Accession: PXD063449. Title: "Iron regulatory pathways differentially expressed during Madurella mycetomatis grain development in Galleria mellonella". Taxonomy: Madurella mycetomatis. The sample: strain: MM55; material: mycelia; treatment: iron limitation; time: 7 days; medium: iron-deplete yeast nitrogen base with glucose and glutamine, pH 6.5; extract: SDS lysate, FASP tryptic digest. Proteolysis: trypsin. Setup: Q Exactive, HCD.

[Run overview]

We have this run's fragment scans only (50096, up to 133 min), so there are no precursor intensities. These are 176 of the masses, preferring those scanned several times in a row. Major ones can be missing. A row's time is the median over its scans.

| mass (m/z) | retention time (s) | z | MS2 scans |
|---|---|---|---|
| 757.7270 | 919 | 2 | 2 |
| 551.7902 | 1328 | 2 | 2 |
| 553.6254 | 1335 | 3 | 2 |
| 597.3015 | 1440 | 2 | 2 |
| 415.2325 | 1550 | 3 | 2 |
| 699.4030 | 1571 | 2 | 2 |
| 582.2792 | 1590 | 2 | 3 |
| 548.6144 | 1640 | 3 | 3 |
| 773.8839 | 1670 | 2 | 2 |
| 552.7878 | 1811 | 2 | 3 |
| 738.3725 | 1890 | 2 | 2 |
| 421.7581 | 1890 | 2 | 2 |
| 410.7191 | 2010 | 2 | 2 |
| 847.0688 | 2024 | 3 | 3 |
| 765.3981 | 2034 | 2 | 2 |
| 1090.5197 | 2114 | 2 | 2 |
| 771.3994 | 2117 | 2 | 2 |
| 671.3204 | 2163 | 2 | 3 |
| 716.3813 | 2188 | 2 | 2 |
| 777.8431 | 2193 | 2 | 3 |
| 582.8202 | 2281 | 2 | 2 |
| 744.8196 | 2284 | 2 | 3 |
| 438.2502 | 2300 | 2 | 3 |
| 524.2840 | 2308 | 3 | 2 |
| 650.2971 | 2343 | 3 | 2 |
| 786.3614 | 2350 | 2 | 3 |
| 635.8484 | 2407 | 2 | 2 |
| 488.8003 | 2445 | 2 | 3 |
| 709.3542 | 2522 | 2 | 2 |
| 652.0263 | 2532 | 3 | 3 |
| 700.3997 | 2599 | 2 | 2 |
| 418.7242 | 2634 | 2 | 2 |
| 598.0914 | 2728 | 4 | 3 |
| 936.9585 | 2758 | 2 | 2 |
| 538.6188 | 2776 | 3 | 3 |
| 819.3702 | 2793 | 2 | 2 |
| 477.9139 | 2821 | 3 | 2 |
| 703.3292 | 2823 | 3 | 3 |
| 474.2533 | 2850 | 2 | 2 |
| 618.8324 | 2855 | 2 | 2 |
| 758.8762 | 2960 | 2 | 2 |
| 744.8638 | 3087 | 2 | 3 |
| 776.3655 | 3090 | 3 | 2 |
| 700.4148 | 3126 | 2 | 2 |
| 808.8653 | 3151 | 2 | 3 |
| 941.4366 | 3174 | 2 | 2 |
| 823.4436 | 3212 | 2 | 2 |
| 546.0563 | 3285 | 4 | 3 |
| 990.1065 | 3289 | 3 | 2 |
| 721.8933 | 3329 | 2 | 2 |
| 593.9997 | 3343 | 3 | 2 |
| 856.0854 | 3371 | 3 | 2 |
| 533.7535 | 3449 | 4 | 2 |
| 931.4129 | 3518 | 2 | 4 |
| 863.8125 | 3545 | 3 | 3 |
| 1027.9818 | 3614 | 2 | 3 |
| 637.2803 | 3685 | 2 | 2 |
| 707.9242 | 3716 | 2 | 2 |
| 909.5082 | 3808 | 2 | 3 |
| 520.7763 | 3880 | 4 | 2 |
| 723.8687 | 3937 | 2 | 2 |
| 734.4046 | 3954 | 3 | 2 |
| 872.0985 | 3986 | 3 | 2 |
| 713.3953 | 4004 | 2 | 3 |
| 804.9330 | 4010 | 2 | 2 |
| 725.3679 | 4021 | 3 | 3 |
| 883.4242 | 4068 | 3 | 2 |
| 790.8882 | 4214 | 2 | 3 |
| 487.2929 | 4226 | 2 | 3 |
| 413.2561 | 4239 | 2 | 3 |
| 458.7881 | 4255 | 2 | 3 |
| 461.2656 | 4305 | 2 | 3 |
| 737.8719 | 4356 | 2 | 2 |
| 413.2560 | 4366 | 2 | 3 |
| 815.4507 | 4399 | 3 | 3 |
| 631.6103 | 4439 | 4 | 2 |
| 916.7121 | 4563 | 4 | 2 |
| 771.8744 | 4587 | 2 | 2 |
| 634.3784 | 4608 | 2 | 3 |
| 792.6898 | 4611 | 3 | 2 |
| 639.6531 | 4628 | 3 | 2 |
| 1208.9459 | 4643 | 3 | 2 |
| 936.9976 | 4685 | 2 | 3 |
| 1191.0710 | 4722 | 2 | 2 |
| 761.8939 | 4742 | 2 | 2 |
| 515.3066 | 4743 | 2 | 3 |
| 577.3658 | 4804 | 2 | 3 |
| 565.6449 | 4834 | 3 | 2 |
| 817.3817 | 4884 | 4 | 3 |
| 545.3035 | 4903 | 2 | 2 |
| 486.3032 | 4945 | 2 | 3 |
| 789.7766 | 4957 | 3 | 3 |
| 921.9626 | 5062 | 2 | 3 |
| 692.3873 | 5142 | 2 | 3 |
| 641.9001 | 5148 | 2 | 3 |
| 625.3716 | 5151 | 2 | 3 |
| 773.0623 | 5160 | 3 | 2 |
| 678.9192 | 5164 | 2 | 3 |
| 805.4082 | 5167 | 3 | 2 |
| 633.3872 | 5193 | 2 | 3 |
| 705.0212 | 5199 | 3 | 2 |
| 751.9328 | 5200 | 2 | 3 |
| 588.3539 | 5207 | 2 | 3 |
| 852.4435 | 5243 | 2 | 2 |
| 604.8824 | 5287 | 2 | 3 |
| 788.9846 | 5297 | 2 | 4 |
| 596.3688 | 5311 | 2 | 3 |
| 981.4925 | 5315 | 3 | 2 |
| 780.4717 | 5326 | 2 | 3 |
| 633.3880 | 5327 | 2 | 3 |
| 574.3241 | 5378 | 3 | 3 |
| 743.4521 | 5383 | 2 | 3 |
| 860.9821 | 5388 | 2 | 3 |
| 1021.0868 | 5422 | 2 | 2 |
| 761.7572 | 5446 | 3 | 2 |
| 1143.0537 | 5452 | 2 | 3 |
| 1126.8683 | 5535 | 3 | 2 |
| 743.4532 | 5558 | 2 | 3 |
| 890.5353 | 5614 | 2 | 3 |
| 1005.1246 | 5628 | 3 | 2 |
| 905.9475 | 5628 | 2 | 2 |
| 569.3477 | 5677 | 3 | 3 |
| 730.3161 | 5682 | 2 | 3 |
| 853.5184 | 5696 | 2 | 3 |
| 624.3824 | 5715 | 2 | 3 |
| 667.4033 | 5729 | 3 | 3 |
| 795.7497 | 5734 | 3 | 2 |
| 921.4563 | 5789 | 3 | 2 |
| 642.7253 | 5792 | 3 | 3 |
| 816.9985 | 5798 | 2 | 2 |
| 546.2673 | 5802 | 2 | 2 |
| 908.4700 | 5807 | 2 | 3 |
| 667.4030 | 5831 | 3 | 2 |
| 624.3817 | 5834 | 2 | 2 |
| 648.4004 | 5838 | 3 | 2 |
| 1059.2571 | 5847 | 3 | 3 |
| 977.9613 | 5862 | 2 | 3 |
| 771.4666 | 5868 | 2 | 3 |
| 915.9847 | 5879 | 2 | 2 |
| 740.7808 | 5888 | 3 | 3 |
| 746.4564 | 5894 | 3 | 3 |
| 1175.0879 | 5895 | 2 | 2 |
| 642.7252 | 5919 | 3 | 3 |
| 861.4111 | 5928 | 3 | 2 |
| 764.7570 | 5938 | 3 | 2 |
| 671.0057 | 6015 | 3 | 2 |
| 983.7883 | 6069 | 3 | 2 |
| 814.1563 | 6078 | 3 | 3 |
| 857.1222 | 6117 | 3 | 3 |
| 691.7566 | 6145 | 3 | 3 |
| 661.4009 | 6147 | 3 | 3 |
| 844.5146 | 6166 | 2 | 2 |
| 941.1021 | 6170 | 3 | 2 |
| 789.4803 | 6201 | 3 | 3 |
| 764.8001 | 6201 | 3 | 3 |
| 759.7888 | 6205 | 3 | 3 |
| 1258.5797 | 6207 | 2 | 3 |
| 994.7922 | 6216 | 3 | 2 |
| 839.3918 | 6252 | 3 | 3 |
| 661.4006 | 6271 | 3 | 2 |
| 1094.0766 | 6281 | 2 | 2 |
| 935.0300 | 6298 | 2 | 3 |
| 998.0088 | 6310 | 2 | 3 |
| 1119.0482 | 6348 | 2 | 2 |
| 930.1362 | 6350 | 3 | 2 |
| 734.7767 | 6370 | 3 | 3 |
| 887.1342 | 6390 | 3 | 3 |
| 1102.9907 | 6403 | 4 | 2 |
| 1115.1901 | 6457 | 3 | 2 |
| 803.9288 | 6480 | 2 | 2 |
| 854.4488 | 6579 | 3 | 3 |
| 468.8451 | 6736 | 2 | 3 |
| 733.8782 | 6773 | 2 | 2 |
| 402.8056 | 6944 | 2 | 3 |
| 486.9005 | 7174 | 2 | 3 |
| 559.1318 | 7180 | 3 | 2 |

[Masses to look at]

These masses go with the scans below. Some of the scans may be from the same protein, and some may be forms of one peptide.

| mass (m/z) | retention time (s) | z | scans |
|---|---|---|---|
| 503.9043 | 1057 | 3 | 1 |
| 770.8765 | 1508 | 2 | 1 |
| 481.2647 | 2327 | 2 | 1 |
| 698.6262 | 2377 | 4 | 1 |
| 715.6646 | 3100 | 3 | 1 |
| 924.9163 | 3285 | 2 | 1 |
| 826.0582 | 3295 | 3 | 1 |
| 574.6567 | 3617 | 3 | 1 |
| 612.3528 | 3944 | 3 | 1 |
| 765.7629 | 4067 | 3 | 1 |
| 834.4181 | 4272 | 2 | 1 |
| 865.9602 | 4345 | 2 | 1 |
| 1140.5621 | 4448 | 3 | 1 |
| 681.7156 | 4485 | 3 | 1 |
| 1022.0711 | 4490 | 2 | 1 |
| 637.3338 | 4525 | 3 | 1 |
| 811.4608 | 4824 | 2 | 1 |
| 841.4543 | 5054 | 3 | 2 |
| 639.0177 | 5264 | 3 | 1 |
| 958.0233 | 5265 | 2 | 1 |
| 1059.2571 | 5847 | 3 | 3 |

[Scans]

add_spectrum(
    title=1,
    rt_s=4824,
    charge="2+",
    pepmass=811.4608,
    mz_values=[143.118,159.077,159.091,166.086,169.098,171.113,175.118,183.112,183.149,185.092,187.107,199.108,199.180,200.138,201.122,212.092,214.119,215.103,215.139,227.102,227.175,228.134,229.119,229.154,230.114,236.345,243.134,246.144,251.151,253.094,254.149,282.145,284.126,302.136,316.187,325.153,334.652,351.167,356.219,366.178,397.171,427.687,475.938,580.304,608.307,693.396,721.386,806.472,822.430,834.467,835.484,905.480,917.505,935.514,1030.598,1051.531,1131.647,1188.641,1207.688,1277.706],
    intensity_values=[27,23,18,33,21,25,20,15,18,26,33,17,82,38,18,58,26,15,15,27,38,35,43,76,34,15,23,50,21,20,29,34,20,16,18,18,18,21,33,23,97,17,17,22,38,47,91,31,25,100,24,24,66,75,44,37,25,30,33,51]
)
Fragment annotation: y2 246.144, b2 227.175, b3 356.219, b6 721.386, b7 834.467, b8 935.514, b12 1277.706, y2-H2O 228.134, y2-NH3 229.119, b8-H2O 917.505, b9-H2O 1030.598, b10-H2O 1131.647, a2 199.180, a7 806.472, int TGA 230.114, int TIT 316.187, int LDH 366.178
Sequence: IIELDHLTITGAVNL (0.99)

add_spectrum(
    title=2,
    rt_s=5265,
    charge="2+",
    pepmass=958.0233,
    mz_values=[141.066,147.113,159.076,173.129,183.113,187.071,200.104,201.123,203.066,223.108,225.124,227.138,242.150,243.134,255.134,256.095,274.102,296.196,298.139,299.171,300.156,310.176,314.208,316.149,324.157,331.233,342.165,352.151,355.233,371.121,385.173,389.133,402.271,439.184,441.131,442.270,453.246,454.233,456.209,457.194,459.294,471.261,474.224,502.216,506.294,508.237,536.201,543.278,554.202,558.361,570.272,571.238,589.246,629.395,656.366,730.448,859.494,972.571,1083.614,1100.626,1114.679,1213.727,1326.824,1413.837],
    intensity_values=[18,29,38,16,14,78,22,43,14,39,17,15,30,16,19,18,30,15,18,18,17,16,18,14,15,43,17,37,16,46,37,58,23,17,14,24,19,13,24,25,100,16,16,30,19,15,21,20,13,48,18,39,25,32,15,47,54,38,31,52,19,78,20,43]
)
Fragment annotation: y1 147.113, y3 331.233, y4 402.271, y5 459.294, y6 558.361, y7 629.395, y8 730.448, y9 859.494, y10 972.571, y11 1100.626, y12 1213.727, y13 1326.824, y14 1413.837, b2 187.071, b3 274.102, b4 389.133, b5 502.216, b6 589.246, y3-NH3 314.208, y5-NH3 442.270, y11-NH3 1083.614, b3-H2O 256.095, b4-H2O 371.121, b6-H2O 571.238, a2 159.076, int IS-CO 173.129, int IS-H2O 183.113, int GAA 200.104, int IS 201.123, int SD 203.066, int LE-H2O 225.124, int LQ 242.150, int LE 243.134, int SDI-H2O 298.139, int AVGA 299.171, int SDI 316.149, int ILQ 355.233
Sequence: GESDISILQLETAVGAAIK (0.99)

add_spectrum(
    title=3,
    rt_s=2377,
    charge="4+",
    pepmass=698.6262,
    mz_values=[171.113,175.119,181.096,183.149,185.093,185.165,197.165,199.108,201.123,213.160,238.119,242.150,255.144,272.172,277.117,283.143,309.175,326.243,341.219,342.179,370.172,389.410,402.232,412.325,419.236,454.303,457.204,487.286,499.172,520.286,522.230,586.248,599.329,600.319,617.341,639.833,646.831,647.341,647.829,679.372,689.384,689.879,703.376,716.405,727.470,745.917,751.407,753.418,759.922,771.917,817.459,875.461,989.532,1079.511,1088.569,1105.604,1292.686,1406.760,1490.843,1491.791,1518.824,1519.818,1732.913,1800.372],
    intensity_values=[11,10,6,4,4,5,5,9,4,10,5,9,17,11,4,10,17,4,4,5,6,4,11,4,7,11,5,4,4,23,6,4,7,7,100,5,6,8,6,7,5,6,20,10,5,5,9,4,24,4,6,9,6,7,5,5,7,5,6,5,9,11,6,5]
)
Fragment annotation: y1 175.119, y2 272.172, y3 419.236, y4 520.286, y5 617.341, y5++ 309.175, y6 716.405, y7 817.459, b11++ 646.831, b12++ 703.376, b13 1518.824, b13++ 759.922, y2-NH3 255.144, y5-H2O 599.329, y5-NH3 600.319, b7-H2O++ 402.232, b13-NH3++ 751.407, a13 1490.843, int PT-CO 171.113, int PT-H2O 181.096, int VI-CO 185.165, int PT 199.108, int TV 201.123, int VI 213.160, int PTGN 370.172, int PTGNS 457.204, b13 iso1 1519.818
Sequence: KVVIHDEEGREIIPTGNSTVPTFPR (0.90)

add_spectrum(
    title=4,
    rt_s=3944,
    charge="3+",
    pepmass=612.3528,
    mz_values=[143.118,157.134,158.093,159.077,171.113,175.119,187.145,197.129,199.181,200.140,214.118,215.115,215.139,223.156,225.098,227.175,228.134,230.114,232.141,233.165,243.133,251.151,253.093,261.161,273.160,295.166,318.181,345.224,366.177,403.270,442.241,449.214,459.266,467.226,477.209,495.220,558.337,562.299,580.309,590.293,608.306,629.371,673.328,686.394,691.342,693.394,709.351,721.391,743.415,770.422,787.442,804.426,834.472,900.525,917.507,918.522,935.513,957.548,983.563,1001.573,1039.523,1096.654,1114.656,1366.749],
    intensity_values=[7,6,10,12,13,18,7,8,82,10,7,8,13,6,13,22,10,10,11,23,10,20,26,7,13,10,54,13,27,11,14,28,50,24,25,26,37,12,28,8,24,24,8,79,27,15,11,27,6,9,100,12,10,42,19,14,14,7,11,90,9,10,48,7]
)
Relative to scan 1, this peptide measures about 213.13 Da heavier. The peaks in common include scan 1's b2, b6, b7 and b8. Shifted by that mass: that scan's y2 to 459.266 (y4 here).
Fragment annotation: y1 175.119, y2 232.141, y3 345.224, y4 459.266, y5 558.337, y6 629.371, y7 686.394, y8 787.442, y9 900.525, y10 1001.573, y11 1114.656, y13 1366.749, b2 227.175, b6 721.391, b7 834.472, b8 935.513, y1-NH3 158.093, y2-NH3 215.115, y4-NH3 442.241, y8-NH3 770.422, y10-H2O 983.563, y11-H2O 1096.654, b8-H2O 917.507, a2 199.181, a6 693.394, int AV-CO 143.118, int TG 159.077, int AV 171.113, int LT-CO 187.145, int LT-H2O 197.129, int NL-CO 200.140, int VN 214.118, int LT 215.139, int HL-CO 223.156, int DH-CO 225.098, int NL 228.134, int TGA 230.114, int IE 243.133, int HL 251.151, int DH 253.093, int LDH 366.177, int DHLT 467.226, int ELDH 495.220
Sequence: IIELDHLTITGAVNLGR (0.99)

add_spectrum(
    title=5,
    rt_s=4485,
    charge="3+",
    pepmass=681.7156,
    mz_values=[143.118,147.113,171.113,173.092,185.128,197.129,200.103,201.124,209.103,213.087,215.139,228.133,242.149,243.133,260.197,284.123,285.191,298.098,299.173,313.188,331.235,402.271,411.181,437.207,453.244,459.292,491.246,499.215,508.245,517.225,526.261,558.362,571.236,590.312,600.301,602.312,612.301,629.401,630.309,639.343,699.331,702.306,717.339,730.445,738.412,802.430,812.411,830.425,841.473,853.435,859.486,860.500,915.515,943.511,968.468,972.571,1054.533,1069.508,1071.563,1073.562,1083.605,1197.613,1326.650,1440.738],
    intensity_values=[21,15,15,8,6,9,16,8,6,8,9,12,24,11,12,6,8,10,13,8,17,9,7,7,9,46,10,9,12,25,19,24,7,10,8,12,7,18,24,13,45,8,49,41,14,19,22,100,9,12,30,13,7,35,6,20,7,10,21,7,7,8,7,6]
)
Compared with scan 2, the neutral mass is about 128.09 Da heavier. The peaks in common include that scan's y3, y4, y5, y6, y7, y8, y9 and y10. Shifted by that mass: that scan's b4 to 517.225 (b5 here), b5 to 630.309 (b6 here), b6 to 717.339 (b7 here).
Fragment annotation: y1 147.113, y2 260.197, y3 331.235, y4 402.271, y5 459.292, y6 558.362, y7 629.401, y8 730.445, y9 859.486, y10 972.571, b5 517.225, b6 630.309, b7 717.339, b8 830.425, b9 943.511, b10 1071.563, y9-H2O 841.473, y11-NH3 1083.605, b5-H2O 499.215, b6-H2O 612.301, b7-H2O 699.331, b8-H2O 812.411, b10-NH3 1054.533, a6 602.312, a8 802.430, a9 915.515, int AV-CO 143.118, int AV 171.113, int TA 173.092, int AI 185.128, int GAA 200.103, int IS 201.124, int LE-CO 215.139, int AVG 228.133, int LQ 242.149, int LE 243.133, int AVGA 299.173, int GAAI 313.188
Sequence: KGESDISILQLETAVGAAIK (0.99)

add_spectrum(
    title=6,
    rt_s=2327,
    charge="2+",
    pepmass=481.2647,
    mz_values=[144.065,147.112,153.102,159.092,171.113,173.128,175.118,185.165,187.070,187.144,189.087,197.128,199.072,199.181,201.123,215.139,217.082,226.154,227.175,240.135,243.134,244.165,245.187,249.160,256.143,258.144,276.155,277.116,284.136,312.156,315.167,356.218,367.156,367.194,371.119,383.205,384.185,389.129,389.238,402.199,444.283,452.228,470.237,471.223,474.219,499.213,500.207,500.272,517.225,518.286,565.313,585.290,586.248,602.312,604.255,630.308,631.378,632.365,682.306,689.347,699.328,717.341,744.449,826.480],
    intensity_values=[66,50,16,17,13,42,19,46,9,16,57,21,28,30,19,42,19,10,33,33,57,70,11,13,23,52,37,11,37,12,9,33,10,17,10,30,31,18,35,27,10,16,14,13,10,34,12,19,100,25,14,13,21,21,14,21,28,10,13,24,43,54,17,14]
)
Compared with scan 5, this peptide measures about 1081.61 Da lighter. Shared peaks include that scan's b5, b6 and b7.
Fragment annotation: y2 245.187, b3 315.167, b4 402.199, b5 517.225, b6 630.308, b7 717.341, y2-H2O 227.175, b4-H2O 384.185, b5-H2O 499.213, b7-H2O 699.328, a6 602.312, a7 689.347, int GESD 389.129
Sequence: KGESDISIL (0.85) / anything else (0.15)

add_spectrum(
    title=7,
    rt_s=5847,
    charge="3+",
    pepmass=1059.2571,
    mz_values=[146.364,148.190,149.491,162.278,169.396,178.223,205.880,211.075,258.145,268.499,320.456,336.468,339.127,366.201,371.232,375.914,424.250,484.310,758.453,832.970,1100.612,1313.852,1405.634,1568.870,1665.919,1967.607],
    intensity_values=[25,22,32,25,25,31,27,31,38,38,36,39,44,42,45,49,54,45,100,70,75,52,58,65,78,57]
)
Fragment annotation: y7 758.453, y10 1100.612, y16++ 832.970, b3 258.145, b4 371.232, b5 484.310
Sequence: GTVIIVATEGQTIDIPPGSILENVVVQGSLR (0.60) / anything else (0.40)

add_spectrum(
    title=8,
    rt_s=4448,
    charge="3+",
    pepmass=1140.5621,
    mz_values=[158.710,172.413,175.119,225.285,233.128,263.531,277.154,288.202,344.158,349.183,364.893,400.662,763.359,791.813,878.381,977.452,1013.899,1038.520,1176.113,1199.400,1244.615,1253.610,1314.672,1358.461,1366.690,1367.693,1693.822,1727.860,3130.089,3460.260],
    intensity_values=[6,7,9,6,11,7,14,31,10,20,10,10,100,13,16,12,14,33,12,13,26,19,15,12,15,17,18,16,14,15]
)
Fragment annotation: y1 175.119, y3 349.183, y7 763.359, y8 878.381, y9 977.452, y12 1244.615, b12 1253.610, b13 1366.690, b13 iso1 1367.693
Sequence: TDILLEDHSTGALFAAAPYTSPAVVDPTTDSSR picked at isotope +1 (0.90)

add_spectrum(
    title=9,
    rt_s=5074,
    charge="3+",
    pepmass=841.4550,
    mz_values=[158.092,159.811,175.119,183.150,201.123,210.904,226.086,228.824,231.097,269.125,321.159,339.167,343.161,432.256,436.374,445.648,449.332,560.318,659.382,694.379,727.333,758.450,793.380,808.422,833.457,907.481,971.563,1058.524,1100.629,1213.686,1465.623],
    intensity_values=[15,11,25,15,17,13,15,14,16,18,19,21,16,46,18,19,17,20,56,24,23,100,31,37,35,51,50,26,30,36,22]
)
Fragment annotation: y1 175.119, y4 432.256, y5 560.318, y6 659.382, y7 758.450, y9 971.563, y11 1213.686, b2 231.097, y1-NH3 158.092, int SI 201.123, int PPGS 339.167, int ENV 343.161
Sequence: TEGQTIDIPPGSILENVVVQGSLR (0.90)

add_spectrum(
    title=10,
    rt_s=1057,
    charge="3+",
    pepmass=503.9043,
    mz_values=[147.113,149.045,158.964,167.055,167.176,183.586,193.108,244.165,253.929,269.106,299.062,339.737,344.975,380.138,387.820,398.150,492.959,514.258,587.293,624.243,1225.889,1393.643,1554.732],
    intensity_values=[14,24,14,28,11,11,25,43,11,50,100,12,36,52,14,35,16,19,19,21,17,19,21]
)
Fragment annotation: y1 147.113, y2 244.165, b2 269.106, b3 398.150, b5 624.243, b3-H2O 380.138
Sequence: HMEPEEGQEKAPK (0.90)

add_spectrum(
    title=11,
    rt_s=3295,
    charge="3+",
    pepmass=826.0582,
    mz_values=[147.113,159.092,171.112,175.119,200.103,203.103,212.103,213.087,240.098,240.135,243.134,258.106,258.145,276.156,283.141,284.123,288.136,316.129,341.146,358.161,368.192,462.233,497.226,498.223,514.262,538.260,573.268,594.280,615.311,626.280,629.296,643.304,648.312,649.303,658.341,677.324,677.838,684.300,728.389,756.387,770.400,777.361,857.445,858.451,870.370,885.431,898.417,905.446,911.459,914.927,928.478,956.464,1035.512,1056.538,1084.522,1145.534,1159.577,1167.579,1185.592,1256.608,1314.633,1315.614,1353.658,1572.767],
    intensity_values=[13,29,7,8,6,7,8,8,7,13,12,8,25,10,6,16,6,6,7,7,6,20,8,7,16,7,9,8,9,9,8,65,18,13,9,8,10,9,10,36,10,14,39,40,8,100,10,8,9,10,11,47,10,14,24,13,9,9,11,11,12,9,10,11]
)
Fragment annotation: y1 147.113, y2 276.156, y3 462.233, y4 648.312, y5 777.361, y6 905.446, b4 514.262, b5 643.304, b6 756.387, b7 885.431, b8 956.464, b9 1084.522, b10 1185.592, b11 1314.633, b15++ 914.927, y2-H2O 258.145, y8-NH3 1145.534, y8-NH3++ 573.268, b3-NH3 368.192, b4-NH3 497.226, b5-NH3 626.280, b10-H2O 1167.579, b11-NH3++ 649.303, a5 615.311, a6 728.389, a8 928.478, a9 1056.538, int AQ 200.103, int EQ-H2O 240.098, int LE 243.134, int EQ 258.106, int EW-CO 288.136, int EW 316.129, imm W 159.092
Sequence: DRLEEIEAQTEQEKEWWEK (0.99)

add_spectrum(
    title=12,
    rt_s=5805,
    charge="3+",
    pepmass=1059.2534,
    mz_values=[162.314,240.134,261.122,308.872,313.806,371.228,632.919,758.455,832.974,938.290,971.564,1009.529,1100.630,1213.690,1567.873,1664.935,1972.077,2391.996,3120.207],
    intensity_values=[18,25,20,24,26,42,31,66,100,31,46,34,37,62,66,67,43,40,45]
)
Relative to scan 9, the neutral mass is about 653.40 Da heavier. Recurring here: scan 9's y7, y9 and y11.
Fragment annotation: y7 758.455, y9 971.564, y11 1213.690, y15 1567.873, y16 1664.935, y16++ 832.974, b4 371.228, b3-H2O 240.134
Sequence: GTVIIVATEGQTIDIPPGSILENVVVQGSLR (0.60) / anything else (0.40)

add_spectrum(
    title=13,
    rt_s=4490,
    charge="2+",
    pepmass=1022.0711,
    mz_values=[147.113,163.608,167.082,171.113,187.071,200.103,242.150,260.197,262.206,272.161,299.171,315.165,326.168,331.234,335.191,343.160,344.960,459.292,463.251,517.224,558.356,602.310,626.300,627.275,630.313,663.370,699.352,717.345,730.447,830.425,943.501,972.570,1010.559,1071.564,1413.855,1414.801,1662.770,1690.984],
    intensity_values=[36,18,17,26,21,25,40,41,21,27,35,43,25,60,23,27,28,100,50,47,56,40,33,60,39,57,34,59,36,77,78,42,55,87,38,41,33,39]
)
Same neutral mass as scan 5, at another charge and at about the same time. Shared peaks include scan 5's b10, y1, y2, y3, y5, y6, y8 and y10.
Fragment annotation: y1 147.113, y2 260.197, y3 331.234, y5 459.292, y6 558.356, y8 730.447, y10 972.570, b3 315.165, b5 517.224, b6 630.313, b7 717.345, b8 830.425, b9 943.501, b10 1071.564, b13-NH3++ 699.352, a6 602.310, int AV 171.113, int GE 187.071, int GAA 200.103, int LQ 242.150, int TAV 272.161, int AVGA 299.171
Sequence: KGESDISILQLETAVGAAIK (0.99)

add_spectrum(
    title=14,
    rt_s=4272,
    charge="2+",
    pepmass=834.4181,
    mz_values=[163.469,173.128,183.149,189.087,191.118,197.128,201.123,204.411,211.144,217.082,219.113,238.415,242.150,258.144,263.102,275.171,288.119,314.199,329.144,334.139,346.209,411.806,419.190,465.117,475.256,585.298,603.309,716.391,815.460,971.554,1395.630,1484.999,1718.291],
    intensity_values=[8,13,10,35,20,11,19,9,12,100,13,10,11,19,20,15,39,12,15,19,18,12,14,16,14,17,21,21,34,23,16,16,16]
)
Fragment annotation: y2 275.171, y3 346.209, y4 475.256, y5 603.309, y6 716.391, y7 815.460, y9 971.554, b2 217.082, b3 288.119, y2-NH3 258.144, y5-H2O 585.298, a2 189.087, int AF-CO 191.118, int AF 219.113, int LQ 242.150, int FD 263.102, int QEA 329.144, int AFD 334.139, int DFGV 419.190
Sequence: SEAFDFGVVLQEAQK (0.99)

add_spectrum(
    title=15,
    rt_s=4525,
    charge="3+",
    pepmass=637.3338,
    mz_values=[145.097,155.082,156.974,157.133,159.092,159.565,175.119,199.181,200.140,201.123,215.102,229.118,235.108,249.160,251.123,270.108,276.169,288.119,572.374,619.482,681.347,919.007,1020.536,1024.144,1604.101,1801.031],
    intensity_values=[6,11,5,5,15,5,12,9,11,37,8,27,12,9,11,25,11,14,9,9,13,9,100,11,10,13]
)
Fragment annotation: y1 175.119, y2 276.169, y5 681.347, y8 1020.536, b3 288.119, b2-H2O 155.082, b3-H2O 270.108, a2 145.097, int DL-CO 201.123, int VD 215.102, int DL 229.118
Sequence: ATDLVDFKPLEEYLTR (0.90)

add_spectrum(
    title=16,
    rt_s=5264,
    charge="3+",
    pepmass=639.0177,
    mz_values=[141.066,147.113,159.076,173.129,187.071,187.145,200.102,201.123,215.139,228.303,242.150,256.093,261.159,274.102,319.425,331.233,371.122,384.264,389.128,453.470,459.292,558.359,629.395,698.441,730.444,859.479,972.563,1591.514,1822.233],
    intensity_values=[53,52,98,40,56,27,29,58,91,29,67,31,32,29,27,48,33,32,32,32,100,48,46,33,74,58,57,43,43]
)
The same neutral mass as scan 2, at another charge and at about the same time. The peaks in common include that scan's y1, y3, y5, y6, y7, y8, y9 and y10.
Fragment annotation: y1 147.113, y3 331.233, y5 459.292, y6 558.359, y7 629.395, y8 730.444, y9 859.479, y10 972.563, b2 187.071, b3 274.102, b4 389.128, b3-H2O 256.093, b4-H2O 371.122, a2 159.076, int IS-CO 173.129, int GAA 200.102, int IS 201.123, int LQ 242.150
Sequence: GESDISILQLETAVGAAIK (0.99)

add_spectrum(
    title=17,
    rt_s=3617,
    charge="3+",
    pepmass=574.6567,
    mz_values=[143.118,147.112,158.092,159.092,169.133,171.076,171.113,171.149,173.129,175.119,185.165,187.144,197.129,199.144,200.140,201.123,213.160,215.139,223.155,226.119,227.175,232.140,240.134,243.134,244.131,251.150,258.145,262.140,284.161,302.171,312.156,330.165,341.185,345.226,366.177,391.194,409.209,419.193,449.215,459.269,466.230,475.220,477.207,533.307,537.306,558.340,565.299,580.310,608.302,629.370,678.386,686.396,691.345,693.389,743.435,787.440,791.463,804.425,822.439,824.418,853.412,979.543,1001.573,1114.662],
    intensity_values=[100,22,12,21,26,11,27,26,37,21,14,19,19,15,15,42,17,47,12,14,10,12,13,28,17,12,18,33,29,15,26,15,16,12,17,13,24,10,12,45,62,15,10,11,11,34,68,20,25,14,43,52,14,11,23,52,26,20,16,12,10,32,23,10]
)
Relative to scan 4, the neutral mass is about 113.09 Da lighter. Recurring here: that scan's y3, y4, y5, y6, y7, y8, y10 and y11. Shifted by that mass: scan 4's b6 to 608.302 (b5 here), b8 to 822.439 (b7 here).
Fragment annotation: y1 175.119, y2 232.140, y3 345.226, y4 459.269, y5 558.340, y6 629.370, y7 686.396, y8 787.440, y10 1001.573, y11 1114.662, b2 243.134, b5 608.302, b7 822.439, y1-NH3 158.092, b7-H2O 804.425, a2 215.139, a5 580.310, int LDH 366.177
Sequence: IELDHLTITGAVNLGR (0.99)

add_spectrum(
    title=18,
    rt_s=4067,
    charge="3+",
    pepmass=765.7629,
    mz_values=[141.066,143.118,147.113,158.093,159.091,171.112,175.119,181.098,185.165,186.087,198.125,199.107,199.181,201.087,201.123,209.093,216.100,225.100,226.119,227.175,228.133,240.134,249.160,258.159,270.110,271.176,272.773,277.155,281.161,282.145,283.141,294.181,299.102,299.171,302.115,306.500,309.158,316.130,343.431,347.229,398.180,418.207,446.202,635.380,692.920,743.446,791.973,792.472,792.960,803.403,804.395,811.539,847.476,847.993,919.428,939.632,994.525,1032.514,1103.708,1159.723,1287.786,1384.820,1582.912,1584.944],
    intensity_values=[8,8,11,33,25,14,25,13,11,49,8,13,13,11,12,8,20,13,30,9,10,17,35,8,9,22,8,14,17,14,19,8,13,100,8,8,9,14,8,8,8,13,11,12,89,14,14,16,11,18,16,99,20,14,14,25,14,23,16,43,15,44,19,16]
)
Fragment annotation: y1 175.119, y7 811.539, y8 939.632, y10 1159.723, y11 1287.786, y12 1384.820, y12++ 692.920, y13++ 743.446, y14 1582.912, y14++ 791.973, b2 186.087, b3 299.171, y11-H2O++ 635.380, y15-H2O++ 847.476, y15-NH3++ 847.993, b3-H2O 281.161, b3-NH3 282.145, a2 158.093, a3 271.176, int PT-CO 171.112, int PT-H2O 181.098, int PQ-CO 198.125, int PT 199.107, int LL-CO 199.181, int PQ 226.119, int LL 227.175, int PQG 283.141, int WE 316.130, int PQGY 446.202, imm W 159.091, y14++ iso1 792.472
Sequence: NALVWEPTPQGYKPTLVLLR (0.99)

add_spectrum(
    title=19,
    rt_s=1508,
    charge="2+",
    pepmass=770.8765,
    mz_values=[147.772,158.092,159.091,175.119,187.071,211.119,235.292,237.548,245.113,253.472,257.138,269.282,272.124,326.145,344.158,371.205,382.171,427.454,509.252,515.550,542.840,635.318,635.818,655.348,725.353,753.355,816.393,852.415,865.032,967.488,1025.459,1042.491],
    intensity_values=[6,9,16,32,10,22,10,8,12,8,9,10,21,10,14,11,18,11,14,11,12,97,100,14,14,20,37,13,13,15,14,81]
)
Fragment annotation: y1 175.119, y7 816.393, y9 1042.491, y11++ 635.318, b3 272.124, b7 725.353, y1-NH3 158.092, y3-NH3 344.158, y9-NH3 1025.459, int DA 187.071, imm W 159.091, y11++ iso1 635.818
Sequence: GVDARPEPTAWGER (0.80) / anything else (0.20)

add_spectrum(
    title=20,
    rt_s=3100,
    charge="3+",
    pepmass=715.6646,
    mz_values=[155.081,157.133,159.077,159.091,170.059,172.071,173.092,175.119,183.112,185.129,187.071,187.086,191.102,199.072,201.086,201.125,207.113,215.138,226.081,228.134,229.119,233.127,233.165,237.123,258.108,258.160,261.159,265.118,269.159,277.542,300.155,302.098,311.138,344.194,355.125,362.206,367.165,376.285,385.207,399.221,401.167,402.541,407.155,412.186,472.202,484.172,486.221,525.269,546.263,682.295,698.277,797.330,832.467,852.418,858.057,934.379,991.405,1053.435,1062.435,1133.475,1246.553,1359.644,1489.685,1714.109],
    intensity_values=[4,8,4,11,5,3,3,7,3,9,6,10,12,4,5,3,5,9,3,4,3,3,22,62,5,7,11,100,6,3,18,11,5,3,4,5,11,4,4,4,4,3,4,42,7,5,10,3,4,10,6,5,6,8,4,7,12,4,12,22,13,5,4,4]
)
Fragment annotation: y1 175.119, y5 682.295, y6 797.330, y7 934.379, y8 991.405, y9 1062.435, y10 1133.475, y11 1246.553, y12 1359.644, a2 258.160, imm W 159.091
Sequence: VWNGEAEIIAAGHDC[Carbamidomethyl]EAFR (0.98)

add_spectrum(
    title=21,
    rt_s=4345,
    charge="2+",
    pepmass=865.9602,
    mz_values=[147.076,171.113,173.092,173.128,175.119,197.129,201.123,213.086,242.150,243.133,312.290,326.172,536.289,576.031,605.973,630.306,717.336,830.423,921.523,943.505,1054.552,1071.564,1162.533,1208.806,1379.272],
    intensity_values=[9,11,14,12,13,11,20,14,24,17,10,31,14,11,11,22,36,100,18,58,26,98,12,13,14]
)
Against scan 5, this peptide measures about 312.22 Da lighter. The peaks in common include scan 5's b6, b7, b8, b9 and b10. Shifted by that mass: scan 5's y5 to 147.076 (y2 here).
Fragment annotation: y2 147.076, b6 630.306, b7 717.336, b8 830.423, b9 943.505, b10 1071.564, b10++ 536.289, b10-NH3 1054.552, int AV 171.113, int TA 173.092, int IS-CO 173.128, int IS 201.123, int LQ 242.150, int LE 243.133
Sequence: KGESDISILQLETAVGA (0.90)

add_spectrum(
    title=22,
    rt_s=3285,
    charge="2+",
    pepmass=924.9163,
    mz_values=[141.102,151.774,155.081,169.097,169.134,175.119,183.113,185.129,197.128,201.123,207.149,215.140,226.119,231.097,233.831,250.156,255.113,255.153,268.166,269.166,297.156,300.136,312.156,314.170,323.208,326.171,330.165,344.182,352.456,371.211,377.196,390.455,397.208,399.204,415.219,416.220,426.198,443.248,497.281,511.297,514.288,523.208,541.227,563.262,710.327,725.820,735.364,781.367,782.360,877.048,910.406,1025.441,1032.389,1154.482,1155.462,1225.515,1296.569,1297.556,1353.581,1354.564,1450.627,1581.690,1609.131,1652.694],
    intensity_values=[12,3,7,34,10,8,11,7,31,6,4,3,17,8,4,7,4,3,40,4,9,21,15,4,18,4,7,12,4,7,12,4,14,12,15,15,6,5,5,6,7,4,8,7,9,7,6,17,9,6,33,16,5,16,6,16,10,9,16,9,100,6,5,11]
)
Fragment annotation: y1 175.119, y3 377.196, y5 563.262, y6 710.327, y7 781.367, y8 910.406, y9 1025.441, y10 1154.482, y11 1225.515, y12 1296.569, y13 1353.581, y14 1450.627, y14++ 725.820, y15 1581.690, y16 1652.694, b2 197.128, b3 268.166, b4 399.204, b3-H2O 250.156, a2 169.134, a4 371.211, int PA-CO 141.102, int PG 155.081, int PA 169.097, int PGA 226.119, int PGAA 297.156, int PAM 300.136, int PGAAE 426.198, int PGAAED 541.227
Sequence: VPAMPGAAEDEAFGEAMR (0.99)

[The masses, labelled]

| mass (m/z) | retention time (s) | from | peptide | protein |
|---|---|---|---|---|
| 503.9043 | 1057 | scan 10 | HMEPEEGQEKAPK | Translocation protein sec66 (A0A175WHC8) |
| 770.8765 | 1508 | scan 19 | GVDARPEPTAWGER (uncertain) | Arp2/3 complex 41 kDa subunit (A0A175VW16), if the peptide is right |
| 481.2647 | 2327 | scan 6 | KGESDISIL | UTP--glucose-1-phosphate uridylyltransferase (A0A175VPZ3) |
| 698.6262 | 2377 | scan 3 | KVVIHDEEGREIIPTGNSTVPTFPR | Altered inheritance of mitochondria protein 18, mitochondrial (A0A175W744) |
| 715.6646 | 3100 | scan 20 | VWNGEAEIIAAGHDC[Carbamidomethyl]EAFR | Arp2/3 complex 41 kDa subunit (A0A175VW16) |
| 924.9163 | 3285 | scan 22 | VPAMPGAAEDEAFGEAMR | Altered inheritance of mitochondria protein 18, mitochondrial (A0A175W744) |
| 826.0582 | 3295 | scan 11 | DRLEEIEAQTEQEKEWWEK | Translocation protein sec66 (A0A175WHC8) |
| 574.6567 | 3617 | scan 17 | IELDHLTITGAVNLGR | UTP--glucose-1-phosphate uridylyltransferase (A0A175VPZ3) |
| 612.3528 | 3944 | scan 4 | IIELDHLTITGAVNLGR | UTP--glucose-1-phosphate uridylyltransferase (A0A175VPZ3) |
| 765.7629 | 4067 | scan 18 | NALVWEPTPQGYKPTLVLLR | Arp2/3 complex 41 kDa subunit (A0A175VW16) |
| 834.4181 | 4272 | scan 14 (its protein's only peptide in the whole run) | SEAFDFGVVLQEAQK | Adaptin ear-binding coat-associated protein 1 (A0A175WCV9) (rests on one peptide) |
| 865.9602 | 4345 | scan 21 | KGESDISILQLETAVGA | UTP--glucose-1-phosphate uridylyltransferase (A0A175VPZ3) |
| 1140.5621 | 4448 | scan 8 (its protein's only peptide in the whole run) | TDILLEDHSTGALFAAAPYTSPAVVDPTTDSSR picked at isotope +1 | Adaptin ear-binding coat-associated protein 1 (A0A175WCV9) (rests on one peptide) |
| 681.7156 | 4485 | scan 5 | KGESDISILQLETAVGAAIK | UTP--glucose-1-phosphate uridylyltransferase (A0A175VPZ3) |
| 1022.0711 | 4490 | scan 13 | KGESDISILQLETAVGAAIK | UTP--glucose-1-phosphate uridylyltransferase (A0A175VPZ3) |
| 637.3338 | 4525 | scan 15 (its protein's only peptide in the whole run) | ATDLVDFKPLEEYLTR | Ribonuclease H2 subunit B (A0A175VPD5) (rests on one peptide) |
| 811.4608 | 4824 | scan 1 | IIELDHLTITGAVNL | UTP--glucose-1-phosphate uridylyltransferase (A0A175VPZ3) |
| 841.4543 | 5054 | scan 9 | TEGQTIDIPPGSILENVVVQGSLR | UTP--glucose-1-phosphate uridylyltransferase (A0A175VPZ3) |
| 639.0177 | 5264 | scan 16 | GESDISILQLETAVGAAIK | UTP--glucose-1-phosphate uridylyltransferase (A0A175VPZ3) |
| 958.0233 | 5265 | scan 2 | GESDISILQLETAVGAAIK | UTP--glucose-1-phosphate uridylyltransferase (A0A175VPZ3) |
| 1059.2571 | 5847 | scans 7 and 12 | GTVIIVATEGQTIDIPPGSILENVVVQGSLR (uncertain) | UTP--glucose-1-phosphate uridylyltransferase (A0A175VPZ3), if the peptide is right |

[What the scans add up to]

- Scans 1, 2, 4, 5, 6, 9, 13, 16, 17 and 21: 8 peptides of UTP--glucose-1-phosphate uridylyltransferase (MMYC01_210161, A0A175VPZ3). These scans cover residues 375-394, 468-484 and 497-520 of its 524 residues. Scans 7 and 12 may belong here too.
- Scans 3 and 22: 2 peptides of Altered inheritance of mitochondria protein 18, mitochondrial (MMYC01_204418, A0A175W744). These scans cover residues 170-194 and 332-349 of its 456 residues.
- Scans 8 and 14: 2 peptides of Adaptin ear-binding coat-associated protein 1 (MMYC01_202220, A0A175WCV9). These scans cover residues 107-139 and 164-178 of its 308 residues.
- Scans 10 and 11: 2 peptides of Translocation protein sec66 (MMYC01_200508, A0A175WHC8). These scans cover residues 59-71 and 163-181 of its 235 residues.
- Scans 18 and 20: 2 peptides of Arp2/3 complex 41 kDa subunit (MMYC01_207831, A0A175VW16). These scans cover residues 70-89 and 251-269 of its 356 residues. Scan 19 may belong here too.